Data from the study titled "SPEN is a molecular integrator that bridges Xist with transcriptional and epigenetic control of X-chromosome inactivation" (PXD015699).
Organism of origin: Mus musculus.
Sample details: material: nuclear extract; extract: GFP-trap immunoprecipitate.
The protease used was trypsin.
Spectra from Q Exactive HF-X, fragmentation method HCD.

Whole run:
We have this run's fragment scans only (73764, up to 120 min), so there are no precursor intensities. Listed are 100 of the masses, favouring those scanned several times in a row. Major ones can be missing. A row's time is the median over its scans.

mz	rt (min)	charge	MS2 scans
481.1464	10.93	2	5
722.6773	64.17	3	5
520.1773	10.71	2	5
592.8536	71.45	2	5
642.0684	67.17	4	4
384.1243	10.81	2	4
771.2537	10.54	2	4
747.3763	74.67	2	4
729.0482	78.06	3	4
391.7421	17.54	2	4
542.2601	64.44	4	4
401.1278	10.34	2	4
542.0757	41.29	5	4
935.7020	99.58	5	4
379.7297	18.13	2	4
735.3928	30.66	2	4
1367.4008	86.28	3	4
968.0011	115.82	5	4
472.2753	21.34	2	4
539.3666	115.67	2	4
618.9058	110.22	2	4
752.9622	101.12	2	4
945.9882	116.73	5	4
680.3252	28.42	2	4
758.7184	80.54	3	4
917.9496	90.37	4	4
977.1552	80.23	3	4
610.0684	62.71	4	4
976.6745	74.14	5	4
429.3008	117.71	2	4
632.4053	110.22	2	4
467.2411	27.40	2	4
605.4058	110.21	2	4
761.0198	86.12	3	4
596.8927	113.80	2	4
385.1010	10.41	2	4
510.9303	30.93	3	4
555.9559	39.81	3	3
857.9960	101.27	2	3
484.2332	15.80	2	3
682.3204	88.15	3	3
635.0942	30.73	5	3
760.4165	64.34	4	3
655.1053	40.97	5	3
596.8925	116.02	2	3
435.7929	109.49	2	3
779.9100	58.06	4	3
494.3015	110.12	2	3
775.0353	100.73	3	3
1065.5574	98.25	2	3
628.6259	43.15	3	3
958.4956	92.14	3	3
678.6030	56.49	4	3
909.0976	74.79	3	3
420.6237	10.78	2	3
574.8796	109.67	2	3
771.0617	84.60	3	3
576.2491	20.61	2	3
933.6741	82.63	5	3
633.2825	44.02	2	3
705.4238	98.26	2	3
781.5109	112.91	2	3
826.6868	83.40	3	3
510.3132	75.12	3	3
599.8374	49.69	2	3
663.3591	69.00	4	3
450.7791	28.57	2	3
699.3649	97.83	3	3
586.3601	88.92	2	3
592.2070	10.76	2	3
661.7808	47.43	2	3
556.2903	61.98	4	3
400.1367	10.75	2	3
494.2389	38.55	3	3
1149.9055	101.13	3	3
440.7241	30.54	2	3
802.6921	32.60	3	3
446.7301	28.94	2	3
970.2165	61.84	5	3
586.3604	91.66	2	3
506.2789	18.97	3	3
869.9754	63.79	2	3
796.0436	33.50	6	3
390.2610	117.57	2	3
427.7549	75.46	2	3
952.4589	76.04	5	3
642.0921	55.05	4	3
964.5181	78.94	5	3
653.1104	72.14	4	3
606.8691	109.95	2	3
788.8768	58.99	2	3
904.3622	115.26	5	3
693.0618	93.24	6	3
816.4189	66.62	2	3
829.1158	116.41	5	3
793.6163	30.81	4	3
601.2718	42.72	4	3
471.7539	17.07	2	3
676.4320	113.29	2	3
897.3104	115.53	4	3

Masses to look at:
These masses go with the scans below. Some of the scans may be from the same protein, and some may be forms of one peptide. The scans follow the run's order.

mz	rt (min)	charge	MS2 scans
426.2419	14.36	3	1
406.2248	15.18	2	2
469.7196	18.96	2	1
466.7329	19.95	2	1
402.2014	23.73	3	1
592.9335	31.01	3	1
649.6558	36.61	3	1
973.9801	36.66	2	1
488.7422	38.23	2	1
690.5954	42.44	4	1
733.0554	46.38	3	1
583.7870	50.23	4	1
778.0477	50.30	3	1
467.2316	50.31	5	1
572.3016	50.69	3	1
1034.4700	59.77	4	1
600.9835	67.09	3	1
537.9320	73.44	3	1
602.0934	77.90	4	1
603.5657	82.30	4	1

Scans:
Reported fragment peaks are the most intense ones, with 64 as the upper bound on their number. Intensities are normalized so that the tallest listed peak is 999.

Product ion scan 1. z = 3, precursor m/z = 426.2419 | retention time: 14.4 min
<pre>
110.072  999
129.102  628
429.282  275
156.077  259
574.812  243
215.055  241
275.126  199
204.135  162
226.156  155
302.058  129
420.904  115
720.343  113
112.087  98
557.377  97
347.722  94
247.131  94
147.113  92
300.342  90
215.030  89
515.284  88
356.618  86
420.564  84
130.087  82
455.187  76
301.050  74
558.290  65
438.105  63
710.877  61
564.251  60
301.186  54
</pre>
Putative peptide: KTESHHKPKGK
Confidence in the match: 99%
Not ruled out: none in contention
Source protein: Histone H2A type 1-F (Hist1h2af, Q8CGP5)
Fragment assignments: 110.072: immonium H | 129.102: y1-H2O | 429.282: y4 | 574.812: y10++ | 275.126: internal-HH | 204.135: y2 | 226.156: internal-KP | 720.343: b6 | 557.377: y5 | 347.722: y6++ | 247.131: internal-HH-CO | 147.113: y1 | 515.284: y9-H2O++ | 420.564: precursor-NH3+++ | 130.087: y1-NH3 | 455.187: internal-TESH

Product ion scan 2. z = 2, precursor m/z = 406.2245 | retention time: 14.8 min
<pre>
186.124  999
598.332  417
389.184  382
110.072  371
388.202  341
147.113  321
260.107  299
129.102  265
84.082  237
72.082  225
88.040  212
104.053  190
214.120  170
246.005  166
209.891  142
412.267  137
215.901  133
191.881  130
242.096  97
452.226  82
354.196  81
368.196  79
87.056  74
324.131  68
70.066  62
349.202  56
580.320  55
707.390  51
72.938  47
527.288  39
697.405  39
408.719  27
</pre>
Putative peptide: NVADHKK
Confidence in the match: 99%
Not ruled out: none in contention
Source protein: Histone deacetylase 2 (Hdac2, P70288)
Fragment assignments: 186.124: a2 | 598.332: y5 | 110.072: immonium H | 147.113: y1 | 129.102: y1-H2O | 84.082: immonium K-NH3 | 72.082: immonium V | 88.040: immonium D | 214.120: b2 | 412.267: y3 | 452.226: internal-ADHK | 87.056: a1 | 324.131: internal-ADH | 349.202: y6++ | 580.320: y5-H2O | 527.288: y4 | 697.405: y6

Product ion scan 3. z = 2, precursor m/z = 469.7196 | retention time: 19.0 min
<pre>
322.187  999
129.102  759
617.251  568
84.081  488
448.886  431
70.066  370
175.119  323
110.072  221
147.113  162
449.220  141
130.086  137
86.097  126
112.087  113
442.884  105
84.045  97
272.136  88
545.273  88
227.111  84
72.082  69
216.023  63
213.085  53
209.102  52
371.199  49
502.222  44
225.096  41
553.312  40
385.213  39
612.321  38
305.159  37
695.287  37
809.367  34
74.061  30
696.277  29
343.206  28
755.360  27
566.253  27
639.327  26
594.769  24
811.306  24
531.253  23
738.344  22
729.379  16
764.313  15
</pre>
Putative peptide: SREEDFR
Confidence in the match: 95%
Not ruled out: none in contention
Source protein: RNA-binding protein 12B-A (Rbm12b1, Q80YR9) (or a close relative)
Fragment assignments: 322.187: y2 | 617.251: b5 | 175.119: y1 | 112.087: immonium R-NH3 | 84.045: immonium E-H2O | 227.111: b2-NH3 | 502.222: b4 | 305.159: y2-NH3 | 695.287: y5 | 566.253: y4 | 764.313: b6

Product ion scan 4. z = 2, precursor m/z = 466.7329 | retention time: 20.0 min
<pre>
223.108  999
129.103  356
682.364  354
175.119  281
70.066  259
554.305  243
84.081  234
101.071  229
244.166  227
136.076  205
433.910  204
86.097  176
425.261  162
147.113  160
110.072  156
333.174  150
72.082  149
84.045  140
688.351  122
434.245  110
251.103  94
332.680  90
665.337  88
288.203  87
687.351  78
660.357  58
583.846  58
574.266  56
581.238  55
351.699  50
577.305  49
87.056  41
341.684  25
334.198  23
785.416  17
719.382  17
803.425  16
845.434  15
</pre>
Putative peptide: SYQEHIR
Confidence in the match: 99%
Not ruled out: none in contention
Source protein: RNA-binding protein 12B-A (Rbm12b1, Q80YR9) (or a close relative)
Fragment assignments: 223.108: a2 | 682.364: y5 | 175.119: y1 | 554.305: y4 | 101.071: immonium Q | 136.076: immonium Y | 86.097: immonium L/I | 425.261: y3 | 110.072: immonium H | 333.174: y5-NH3++ | 84.045: immonium E-H2O | 251.103: b2 | 332.680: y5-H2O++ | 665.337: y5-NH3 | 288.203: y2 | 341.684: y5++ | 845.434: y6

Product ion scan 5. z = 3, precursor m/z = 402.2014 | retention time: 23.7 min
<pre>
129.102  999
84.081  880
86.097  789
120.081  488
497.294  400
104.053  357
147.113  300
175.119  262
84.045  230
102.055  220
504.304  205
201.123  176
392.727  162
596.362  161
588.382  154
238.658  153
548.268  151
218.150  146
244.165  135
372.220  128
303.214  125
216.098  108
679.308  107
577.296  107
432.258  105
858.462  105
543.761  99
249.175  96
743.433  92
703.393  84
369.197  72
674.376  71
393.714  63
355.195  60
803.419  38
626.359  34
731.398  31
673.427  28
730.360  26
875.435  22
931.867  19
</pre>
Putative peptide: TNMDFVGHRK
Confidence in the match: 99%
Not ruled out: none in contention
Source protein: Protein HIRA (Hira, Q61666)
Fragment assignments: 129.102: y1-H2O | 84.081: immonium K-NH3 | 120.081: immonium F | 497.294: y4 | 104.053: immonium M | 147.113: y1 | 596.362: y5 | 372.220: y6++ | 303.214: y2 | 216.098: b2 | 858.462: y7 | 543.761: y9-NH3++ | 743.433: y6

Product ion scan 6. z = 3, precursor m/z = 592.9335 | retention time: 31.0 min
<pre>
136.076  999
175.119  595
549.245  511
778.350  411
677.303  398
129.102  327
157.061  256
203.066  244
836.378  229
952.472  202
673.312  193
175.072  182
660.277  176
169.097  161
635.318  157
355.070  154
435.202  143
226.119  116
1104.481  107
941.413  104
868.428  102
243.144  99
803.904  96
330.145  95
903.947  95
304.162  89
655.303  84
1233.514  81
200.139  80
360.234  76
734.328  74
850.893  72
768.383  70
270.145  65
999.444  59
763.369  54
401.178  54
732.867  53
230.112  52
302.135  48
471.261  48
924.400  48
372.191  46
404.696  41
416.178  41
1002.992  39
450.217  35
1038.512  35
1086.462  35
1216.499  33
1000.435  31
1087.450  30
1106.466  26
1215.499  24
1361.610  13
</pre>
Putative peptide: SDVNKEYYTQNMER
Confidence in the match: 99%
Not ruled out: none in contention
Source protein: Pre-mRNA-splicing factor RBM22 (Rbm22, Q8BHS3)
Fragment assignments: 136.076: immonium Y | 175.119: y1 | 549.245: y4 | 778.350: y6 | 677.303: y5 | 203.066: b2 | 836.378: b7 | 673.312: b6 | 175.072: a2 | 660.277: y5-NH3 | 435.202: y3 | 1104.481: y8 | 941.413: y7 | 243.144: internal-NK | 304.162: y2 | 655.303: b6-H2O | 1233.514: y9 | 999.444: b8 | 230.112: internal-TQ | 302.135: b3 | 416.178: b4 | 1086.462: y8-H2O | 1216.499: y9-NH3 | 1087.450: y8-NH3 | 1215.499: y9-H2O | 1361.610: y10

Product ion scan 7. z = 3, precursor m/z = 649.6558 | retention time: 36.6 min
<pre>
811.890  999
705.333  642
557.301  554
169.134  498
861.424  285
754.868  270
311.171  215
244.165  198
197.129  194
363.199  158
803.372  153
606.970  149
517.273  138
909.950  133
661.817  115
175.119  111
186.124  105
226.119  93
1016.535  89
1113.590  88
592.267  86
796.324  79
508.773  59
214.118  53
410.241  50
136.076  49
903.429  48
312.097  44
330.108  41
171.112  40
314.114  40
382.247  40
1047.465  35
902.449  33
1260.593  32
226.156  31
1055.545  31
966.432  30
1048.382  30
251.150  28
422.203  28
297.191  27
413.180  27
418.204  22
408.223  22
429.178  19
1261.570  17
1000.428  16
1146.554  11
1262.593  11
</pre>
Putative peptide: GAPVNVSSSDLTGRQDTSR
Confidence in the match: 99%
Not ruled out: none in contention
Source protein: Casein kinase I isoform delta (Csnk1d, Q9DC28)
Fragment assignments: 811.890: y15++ | 705.333: y13++ | 169.134: internal-PV-CO | 861.424: y16++ | 754.868: y14++ | 311.171: internal-PVN | 197.129: internal-PV | 363.199: y3 | 803.372: y15-NH3++ | 606.970: y17+++ | 517.273: y9++ | 909.950: y17++ | 661.817: y12++ | 175.119: y1 | 186.124: internal-VN-CO | 226.119: b3 | 214.118: internal-VN | 410.241: internal-PVNV | 903.429: y8-NH3 | 902.449: y8-H2O | 422.203: b5-NH3

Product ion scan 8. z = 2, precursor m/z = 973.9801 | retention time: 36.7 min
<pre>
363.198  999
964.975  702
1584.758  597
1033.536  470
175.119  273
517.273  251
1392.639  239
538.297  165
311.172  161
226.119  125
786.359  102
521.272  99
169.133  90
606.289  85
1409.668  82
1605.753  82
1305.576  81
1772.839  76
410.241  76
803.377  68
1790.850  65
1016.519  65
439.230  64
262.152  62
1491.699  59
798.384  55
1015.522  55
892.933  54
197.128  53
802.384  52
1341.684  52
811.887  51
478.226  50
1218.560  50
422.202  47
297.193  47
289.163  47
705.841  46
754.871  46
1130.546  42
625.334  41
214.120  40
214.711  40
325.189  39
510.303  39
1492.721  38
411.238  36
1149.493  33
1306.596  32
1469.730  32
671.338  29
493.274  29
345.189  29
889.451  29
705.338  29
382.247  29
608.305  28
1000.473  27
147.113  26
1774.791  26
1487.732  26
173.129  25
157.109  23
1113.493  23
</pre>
The same neutral mass as scan 7, at another charge and at about the same time. The peaks in common include scan 7's b3, y1, y3, y9++, y13++, y14++ and y15++.
Putative peptide: GAPVNVSSSDLTGRQDTSR
Confidence in the match: 99%
Not ruled out: none in contention
Source protein: Casein kinase I isoform delta (Csnk1d, Q9DC28)
Fragment assignments: 363.198: y3 | 964.975: precursor-H2O++ | 1584.758: b16 | 1033.536: y9 | 175.119: y1 | 517.273: y9++ | 1392.639: y13-NH3 | 538.297: b6 | 311.172: internal-PVN | 226.119: b3 | 521.272: b6-NH3 | 169.133: internal-PV-CO | 606.289: y5 | 1409.668: y13 | 1605.753: y15-NH3 | 1772.839: b18 | 410.241: internal-PVNV | 803.377: y15-NH3++ | 1016.519: y9-NH3 | 439.230: b5 | 262.152: y2 | 1491.699: y14-NH3 | 1015.522: y9-H2O | 197.128: internal-PV | 802.384: y7-NH3 | 1341.684: b14 | 811.887: y15++ | 478.226: y4 | 1218.560: y11-NH3 | 422.202: b5-NH3 | 297.193: a4 | 705.841: y13++ isotope | 754.871: y14++ | 1130.546: y10-H2O | 625.334: b7 | 214.120: internal-VN | 325.189: b4 | 510.303: a6 | 411.238: a5 | 1469.730: b15 | 671.338: b14++ | 345.189: y3-H2O | 705.338: y13++ | 608.305: b7-NH3 | 157.109: y1-H2O

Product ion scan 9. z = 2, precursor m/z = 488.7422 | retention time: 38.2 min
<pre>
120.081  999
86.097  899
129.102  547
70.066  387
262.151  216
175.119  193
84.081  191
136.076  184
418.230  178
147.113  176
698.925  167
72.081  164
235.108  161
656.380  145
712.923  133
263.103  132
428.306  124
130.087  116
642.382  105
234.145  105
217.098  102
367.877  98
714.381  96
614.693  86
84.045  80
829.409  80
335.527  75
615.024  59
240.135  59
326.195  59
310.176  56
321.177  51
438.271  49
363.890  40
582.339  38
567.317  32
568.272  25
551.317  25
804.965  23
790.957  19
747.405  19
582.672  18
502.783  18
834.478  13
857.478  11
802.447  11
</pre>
Putative peptide: FDFEKYK
Confidence in the match: 99%
Not ruled out: none in contention
Source protein: RNA-binding protein 12B-A (Rbm12b1, Q80YR9) (or a close relative)
Fragment assignments: 120.081: immonium F | 129.102: y1-H2O | 84.081: immonium K-NH3 | 136.076: immonium Y | 147.113: y1 | 235.108: a2 | 263.103: b2 | 130.087: y1-NH3 | 714.381: y5 | 84.045: immonium E-H2O | 829.409: y6 | 310.176: y2 | 438.271: y3 | 567.317: y4

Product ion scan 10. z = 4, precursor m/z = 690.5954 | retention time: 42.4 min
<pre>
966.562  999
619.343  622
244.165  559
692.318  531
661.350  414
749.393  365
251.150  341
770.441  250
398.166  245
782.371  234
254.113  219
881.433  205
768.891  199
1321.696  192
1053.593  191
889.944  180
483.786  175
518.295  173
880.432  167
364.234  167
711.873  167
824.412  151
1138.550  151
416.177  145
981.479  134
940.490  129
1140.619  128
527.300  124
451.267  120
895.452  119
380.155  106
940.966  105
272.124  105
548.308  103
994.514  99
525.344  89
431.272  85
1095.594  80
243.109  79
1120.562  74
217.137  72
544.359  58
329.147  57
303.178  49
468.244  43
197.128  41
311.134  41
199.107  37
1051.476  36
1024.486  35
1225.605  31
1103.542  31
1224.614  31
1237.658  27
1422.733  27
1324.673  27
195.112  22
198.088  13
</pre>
Putative peptide: LHISPSNMTNQNTPEYMEKIKQR
Confidence in the match: 99%
Not ruled out: none in contention
Source protein: Histone deacetylase 2 (Hdac2, P70288)
Fragment assignments: 661.350: y10++ | 749.393: b7 | 251.150: b2 | 254.113: internal-SPS-H2O | 881.433: y14-NH3++ | 768.891: y12++ | 1321.696: y10 | 889.944: y14++ | 880.432: b8 | 364.234: b3 | 711.873: y11++ | 824.412: y13-NH3++ | 981.479: b9 | 451.267: b4 | 272.124: internal-SPS | 548.308: y8++ | 431.272: y3 | 1095.594: y8 | 544.359: y4 | 303.178: y2 | 1422.733: y11
Likely interfering peptide: GSPSSPVGSTPAIPK, charge 2, m/z 691.37; its peaks: 244.165: y2 | 329.147: b4 | 416.177: b5 | 770.441: y8 | 966.562: y10 | 1053.593: y11 | 1140.619: y12

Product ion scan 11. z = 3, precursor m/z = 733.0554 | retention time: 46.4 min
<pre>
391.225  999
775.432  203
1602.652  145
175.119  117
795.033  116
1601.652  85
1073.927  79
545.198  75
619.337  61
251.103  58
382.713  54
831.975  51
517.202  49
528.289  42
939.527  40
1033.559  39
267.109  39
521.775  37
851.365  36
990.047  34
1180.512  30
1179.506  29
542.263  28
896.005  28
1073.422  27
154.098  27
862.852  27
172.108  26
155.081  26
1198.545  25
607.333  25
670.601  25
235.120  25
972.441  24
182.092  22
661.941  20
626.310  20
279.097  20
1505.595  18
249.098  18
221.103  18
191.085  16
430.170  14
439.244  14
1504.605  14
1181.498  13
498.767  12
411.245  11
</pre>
Putative peptide: MSTSQIPGRVASSGLQSVVHR
Confidence in the match: 90%
Not ruled out: none in contention
Source protein: Casein kinase I isoform delta (Csnk1d, Q9DC28)
Fragment assignments: 775.432: y15++ | 175.119: y1 | 831.975: y16++ | 939.527: y18++ | 1033.559: y20++ | 990.047: y19++ | 896.005: y17++ | 191.085: a2 | 411.245: y3

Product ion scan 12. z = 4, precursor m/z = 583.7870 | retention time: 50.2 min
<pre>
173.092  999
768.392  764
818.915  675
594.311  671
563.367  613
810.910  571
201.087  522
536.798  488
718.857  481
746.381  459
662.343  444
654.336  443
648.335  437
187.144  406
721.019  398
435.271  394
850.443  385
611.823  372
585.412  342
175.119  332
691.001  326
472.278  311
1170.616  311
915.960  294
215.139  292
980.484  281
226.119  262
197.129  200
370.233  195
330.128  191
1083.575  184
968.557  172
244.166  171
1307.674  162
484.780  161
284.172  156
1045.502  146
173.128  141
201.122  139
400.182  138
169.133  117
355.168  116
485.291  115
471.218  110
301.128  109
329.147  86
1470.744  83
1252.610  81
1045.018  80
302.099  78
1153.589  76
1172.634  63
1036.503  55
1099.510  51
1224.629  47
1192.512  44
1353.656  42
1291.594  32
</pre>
Putative peptide: ATAEEMTKYHSDEYIKFLR
Confidence in the match: 99%
Not ruled out: none in contention
Source protein: Histone deacetylase 2 (Hdac2, P70288)
Fragment assignments: 173.092: b2 | 563.367: y4 | 654.336: y10++ | 435.271: y3 | 850.443: y13++ | 175.119: y1 | 1170.616: y9 | 915.960: y14++ | 980.484: y15++ | 226.119: b3-H2O | 330.128: internal-AEE | 1083.575: y8 | 968.557: y7 | 1307.674: y10 | 484.780: y7++ | 1470.744: y11 | 1153.589: y9-NH3 | 1036.503: y16-NH3++

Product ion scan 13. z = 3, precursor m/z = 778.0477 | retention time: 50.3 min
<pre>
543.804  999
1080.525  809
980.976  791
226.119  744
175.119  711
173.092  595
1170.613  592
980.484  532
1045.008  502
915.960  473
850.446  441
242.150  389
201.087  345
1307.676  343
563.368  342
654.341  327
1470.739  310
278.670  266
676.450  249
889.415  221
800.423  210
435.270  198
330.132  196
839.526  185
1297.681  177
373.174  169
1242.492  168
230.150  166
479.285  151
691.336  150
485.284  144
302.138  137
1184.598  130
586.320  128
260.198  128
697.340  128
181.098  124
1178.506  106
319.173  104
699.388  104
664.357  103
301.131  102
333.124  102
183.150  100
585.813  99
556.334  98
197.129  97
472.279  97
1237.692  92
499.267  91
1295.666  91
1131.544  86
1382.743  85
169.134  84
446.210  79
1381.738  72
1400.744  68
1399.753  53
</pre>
The same neutral mass as scan 12, in a different charge state and at about the same time. Shared peaks include scan 12's y4, y9, y10, y10++, y11, y13++, y14++ and y15++.
Putative peptide: ATAEEMTKYHSDEYIKFLR
Confidence in the match: 99%
Not ruled out: none in contention
Source protein: Histone deacetylase 2 (Hdac2, P70288)
Fragment assignments: 1080.525: y17++ | 226.119: b3-H2O | 175.119: y1 | 173.092: b2 | 1170.613: y9 | 980.484: y15++ | 1045.008: y16++ | 915.960: y14++ | 850.446: y13++ | 201.087: internal-AE | 1307.676: y10 | 563.368: y4 | 654.341: y10++ | 1470.739: y11 | 676.450: y5 | 435.270: y3 | 330.132: internal-AEE | 373.174: b4 | 230.150: internal-TK | 586.320: y9++ isotope | 301.131: internal-YH | 585.813: y9++

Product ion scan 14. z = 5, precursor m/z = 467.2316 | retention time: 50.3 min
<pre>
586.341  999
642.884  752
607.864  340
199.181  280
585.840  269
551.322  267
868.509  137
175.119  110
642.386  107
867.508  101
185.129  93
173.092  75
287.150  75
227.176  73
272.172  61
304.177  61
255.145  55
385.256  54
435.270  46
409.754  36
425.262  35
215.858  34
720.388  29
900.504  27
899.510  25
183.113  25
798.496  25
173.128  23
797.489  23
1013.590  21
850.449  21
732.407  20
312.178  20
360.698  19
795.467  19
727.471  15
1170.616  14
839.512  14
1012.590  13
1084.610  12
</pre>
Same neutral mass as scan 13, in a different charge state and at about the same time. Recurring here: scan 13's b2, y1, y3, y9 and y13++.
Putative peptide: ATAEEMTKYHSDEYIKFLR
Confidence in the match: 90%
Not ruled out: none in contention
Source protein: Histone deacetylase 2 (Hdac2, P70288)
Fragment assignments: 175.119: y1 | 173.092: b2 | 435.270: y3 | 850.449: y13++ | 1170.616: y9 | 839.512: y6

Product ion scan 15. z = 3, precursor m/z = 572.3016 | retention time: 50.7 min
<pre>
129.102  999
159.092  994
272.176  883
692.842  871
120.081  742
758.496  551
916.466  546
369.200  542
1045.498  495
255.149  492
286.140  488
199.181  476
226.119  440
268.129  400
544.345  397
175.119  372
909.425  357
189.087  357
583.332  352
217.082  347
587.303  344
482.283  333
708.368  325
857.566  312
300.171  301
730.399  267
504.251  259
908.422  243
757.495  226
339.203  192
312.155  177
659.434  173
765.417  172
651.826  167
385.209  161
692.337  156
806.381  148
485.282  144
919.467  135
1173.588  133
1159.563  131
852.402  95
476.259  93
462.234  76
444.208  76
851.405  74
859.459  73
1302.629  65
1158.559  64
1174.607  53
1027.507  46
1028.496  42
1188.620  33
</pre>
Putative peptide: WLIEKEGEFTLHGR
Confidence in the match: 99%
Not ruled out: none in contention
Source protein: Non-structural maintenance of chromosomes element 1 homolog (Nsmce1, Q9D720)
Fragment assignments: 159.092: immonium W | 272.176: a2 | 120.081: immonium F | 916.466: y8 | 369.200: y3 | 1045.498: y9 | 175.119: y1 | 583.332: y5 | 587.303: y10++ | 482.283: y4 | 708.368: y12++ | 300.171: b2 | 730.399: y6 | 651.826: y11++ | 1173.588: y10 | 444.208: internal-EKEG | 1027.507: y9-H2O
Likely interfering peptide: DTLPQLHGFAEGSGQR, charge 3, m/z 571.62; its peaks: 217.082: b2 | 504.251: y5 | 851.405: y8 | 908.422: y9 | 1158.559: y11

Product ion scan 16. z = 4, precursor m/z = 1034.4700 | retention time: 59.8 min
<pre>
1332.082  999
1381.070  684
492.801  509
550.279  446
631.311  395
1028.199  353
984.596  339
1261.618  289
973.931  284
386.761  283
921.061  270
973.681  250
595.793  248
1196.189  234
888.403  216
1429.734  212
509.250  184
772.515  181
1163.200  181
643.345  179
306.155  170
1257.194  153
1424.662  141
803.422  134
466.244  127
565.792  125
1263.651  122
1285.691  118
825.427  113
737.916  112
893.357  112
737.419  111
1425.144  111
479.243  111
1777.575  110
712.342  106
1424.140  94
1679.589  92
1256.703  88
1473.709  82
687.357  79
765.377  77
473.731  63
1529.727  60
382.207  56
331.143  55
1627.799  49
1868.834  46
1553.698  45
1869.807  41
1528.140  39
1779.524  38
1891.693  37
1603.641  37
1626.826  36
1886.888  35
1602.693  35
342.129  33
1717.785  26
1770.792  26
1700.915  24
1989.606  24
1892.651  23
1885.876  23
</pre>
Putative peptide: MLPHAPGVQMQAIPEDAVHEDS(+79.97)GDEDGEDPDKRISIR
Confidence in the match: 70%
Not ruled out: none in contention
Source protein: Histone deacetylase 2 (Hdac2, P70288), if the peptide is right
Fragment assignments: 1332.082: y24-H3PO4++ | 1381.070: y24++ | 492.801: y8++ | 550.279: b5 | 631.311: b12++ | 984.596: y8 | 1261.618: b12 | 386.761: y6++ | 921.061: y24+++ | 595.793: b11++ | 772.515: y6 | 643.345: y11++ | 306.155: internal-PHA | 803.422: b8 | 466.244: b9++ | 1285.691: y11 | 479.243: b4 | 1424.140: y26-H3PO4++ | 765.377: y13++ | 382.207: internal-PGVQ | 331.143: internal-MQA | 1553.698: y28-H3PO4++ | 1602.693: y28++ | 342.129: internal-PED

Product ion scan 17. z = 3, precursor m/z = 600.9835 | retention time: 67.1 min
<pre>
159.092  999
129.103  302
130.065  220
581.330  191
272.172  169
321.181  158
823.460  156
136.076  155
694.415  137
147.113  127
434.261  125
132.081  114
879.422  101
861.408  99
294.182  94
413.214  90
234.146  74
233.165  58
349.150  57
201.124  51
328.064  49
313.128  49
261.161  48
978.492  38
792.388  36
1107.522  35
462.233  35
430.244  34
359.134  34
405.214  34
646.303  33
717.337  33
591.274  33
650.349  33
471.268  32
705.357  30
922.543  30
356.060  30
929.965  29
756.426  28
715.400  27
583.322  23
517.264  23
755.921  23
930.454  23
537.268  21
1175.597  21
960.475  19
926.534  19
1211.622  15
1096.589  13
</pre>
Putative peptide: SGGFIKDSSVELFLSSK
Confidence in the match: 99%
Not ruled out: none in contention
Source protein: RNA-binding protein 12B-A (Rbm12b1, Q80YR9) (or a close relative)
Fragment assignments: 129.103: y1-H2O | 581.330: y5 | 321.181: y3 | 823.460: y7 | 694.415: y6 | 147.113: y1 | 434.261: y4 | 879.422: b9 | 861.408: b9-H2O | 234.146: y2 | 349.150: b4 | 978.492: b10 | 792.388: b8 | 1107.522: b11 | 462.233: b5 | 705.357: b7 | 960.475: b10-H2O | 1211.622: y11 | 1096.589: y10

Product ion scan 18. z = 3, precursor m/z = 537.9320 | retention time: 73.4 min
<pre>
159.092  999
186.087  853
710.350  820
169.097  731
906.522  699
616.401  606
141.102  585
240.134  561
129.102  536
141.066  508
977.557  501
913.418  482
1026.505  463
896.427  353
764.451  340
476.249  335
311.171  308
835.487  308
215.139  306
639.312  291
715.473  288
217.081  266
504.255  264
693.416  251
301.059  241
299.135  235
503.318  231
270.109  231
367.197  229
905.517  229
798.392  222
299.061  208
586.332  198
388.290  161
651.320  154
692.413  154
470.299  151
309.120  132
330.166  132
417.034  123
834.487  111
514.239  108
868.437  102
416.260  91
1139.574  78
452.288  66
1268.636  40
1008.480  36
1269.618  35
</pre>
Putative peptide: ANASEILDFFHGYK
Confidence in the match: 99%
Not ruled out: none in contention
Source protein: RNA-binding protein 12B-A (Rbm12b1, Q80YR9)
Fragment assignments: 186.087: b2 | 129.102: y1-H2O | 913.418: y7 | 1026.505: y8 | 504.255: y4 | 367.197: y3 | 798.392: y6 | 651.320: y5 | 1268.636: y10

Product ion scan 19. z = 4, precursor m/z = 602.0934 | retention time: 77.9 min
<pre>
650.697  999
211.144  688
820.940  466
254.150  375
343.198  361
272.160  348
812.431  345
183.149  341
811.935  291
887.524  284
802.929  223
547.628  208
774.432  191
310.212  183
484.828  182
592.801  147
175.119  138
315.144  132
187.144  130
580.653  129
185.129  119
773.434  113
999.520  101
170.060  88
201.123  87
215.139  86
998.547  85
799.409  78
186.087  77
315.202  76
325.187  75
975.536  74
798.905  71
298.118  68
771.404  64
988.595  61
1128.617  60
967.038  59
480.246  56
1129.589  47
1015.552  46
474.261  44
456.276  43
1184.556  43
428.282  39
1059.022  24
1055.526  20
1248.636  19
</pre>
Putative peptide: ASLAIPLVPESEDDRRLAALLR
Confidence in the match: 90%
Not ruled out: none in contention
Source protein: Probable splicing factor YJU2B (Yju2b, Q9D516)
Fragment assignments: 650.697: y17+++ | 211.144: internal-IP | 820.940: y14++ | 254.150: b3-H2O | 343.198: b4 | 272.160: b3 | 812.431: y14-NH3++ | 183.149: internal-IP-CO | 811.935: y14-H2O++ | 547.628: y14+++ | 310.212: internal-PLV | 484.828: y8++ | 175.119: y1 | 580.653: y15+++ | 185.129: internal-LA | 201.123: internal-SL | 315.202: a4 | 325.187: b4-H2O | 975.536: y17++ | 967.038: y17-NH3++

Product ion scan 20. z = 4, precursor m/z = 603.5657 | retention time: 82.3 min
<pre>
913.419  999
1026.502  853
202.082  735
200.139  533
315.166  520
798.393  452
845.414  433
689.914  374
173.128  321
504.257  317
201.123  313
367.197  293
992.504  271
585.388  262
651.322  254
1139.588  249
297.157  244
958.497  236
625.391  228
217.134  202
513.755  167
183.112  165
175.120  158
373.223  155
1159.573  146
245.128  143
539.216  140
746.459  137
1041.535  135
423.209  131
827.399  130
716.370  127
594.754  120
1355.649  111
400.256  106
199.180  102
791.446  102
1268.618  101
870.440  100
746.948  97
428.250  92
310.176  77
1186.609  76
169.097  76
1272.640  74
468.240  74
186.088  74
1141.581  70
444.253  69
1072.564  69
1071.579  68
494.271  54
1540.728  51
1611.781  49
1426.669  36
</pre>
Against scan 18, this peptide measures about 799.46 Da heavier. Shared peaks include scan 18's y3, y4, y5, y6, y7 and y8.
Putative peptide: ISNLPFKANASEILDFFHGYK
Confidence in the match: 99%
Not ruled out: none in contention
Source protein: RNA-binding protein 12B-A (Rbm12b1, Q80YR9)
Fragment assignments: 913.419: y7 | 1026.502: y8 | 202.082: internal-SN | 200.139: internal-KA | 315.166: b3 | 798.393: y6 | 173.128: a2 | 504.257: y4 | 201.123: b2 | 367.197: y3 | 992.504: y17++ | 651.322: y5 | 1139.588: y9 | 297.157: b3-H2O | 217.134: internal-PF-CO | 513.755: y8++ | 183.112: b2-H2O | 373.223: internal-PFK | 245.128: internal-PF | 400.256: a4 | 870.440: y15++ | 428.250: b4 | 310.176: y2 | 186.088: internal-AN | 1540.728: y13 | 1611.781: y14

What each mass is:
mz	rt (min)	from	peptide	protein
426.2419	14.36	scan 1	KTESHHKPKGK	Hist1h2af
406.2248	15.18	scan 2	NVADHKK	Hdac2
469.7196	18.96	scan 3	SREEDFR	Rbm12b1 (or a close relative)
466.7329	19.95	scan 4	SYQEHIR	Rbm12b1 (or a close relative)
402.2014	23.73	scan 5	TNMDFVGHRK	Hira
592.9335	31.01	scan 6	SDVNKEYYTQNMER	Rbm22
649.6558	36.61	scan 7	GAPVNVSSSDLTGRQDTSR	Csnk1d
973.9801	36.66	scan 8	GAPVNVSSSDLTGRQDTSR	Csnk1d
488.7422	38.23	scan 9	FDFEKYK	Rbm12b1 (or a close relative)
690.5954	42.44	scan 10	LHISPSNMTNQNTPEYMEKIKQR	Hdac2
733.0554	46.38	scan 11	MSTSQIPGRVASSGLQSVVHR	Csnk1d
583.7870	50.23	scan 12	ATAEEMTKYHSDEYIKFLR	Hdac2
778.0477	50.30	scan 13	ATAEEMTKYHSDEYIKFLR	Hdac2
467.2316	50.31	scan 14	ATAEEMTKYHSDEYIKFLR	Hdac2
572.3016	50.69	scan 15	WLIEKEGEFTLHGR	Nsmce1
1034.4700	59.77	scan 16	MLPHAPGVQMQAIPEDAVHEDS(+79.97)GDEDGEDPDKRISIR (uncertain)	Hdac2, if the peptide is right
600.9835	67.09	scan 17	SGGFIKDSSVELFLSSK	Rbm12b1 (or a close relative)
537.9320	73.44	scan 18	ANASEILDFFHGYK	Rbm12b1
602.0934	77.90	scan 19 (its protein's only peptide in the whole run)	ASLAIPLVPESEDDRRLAALLR	Yju2b (rests on one peptide)
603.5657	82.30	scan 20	ISNLPFKANASEILDFFHGYK	Rbm12b1

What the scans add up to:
- Scans 2, 10, 12, 13 and 14: 3 peptides of Histone deacetylase 2 (Hdac2, P70288). These scans cover residues 60-78, 344-366 and 434-440 of its 488 residues. Scan 16 may belong here too.
- Scans 3, 4, 9, 17, 18 and 20: 6 peptides of RNA-binding protein 12B-A (Rbm12b1, Q80YR9). These scans cover residues 60-76, 627-633, 643-649, 731-737 and 764-784 of its 836 residues. 4 of the peptides could also come from a close relative.
- Scans 7, 8 and 11: 2 peptides of Casein kinase I isoform delta (Csnk1d, Q9DC28). These scans cover residues 376-415 of its 415 residues.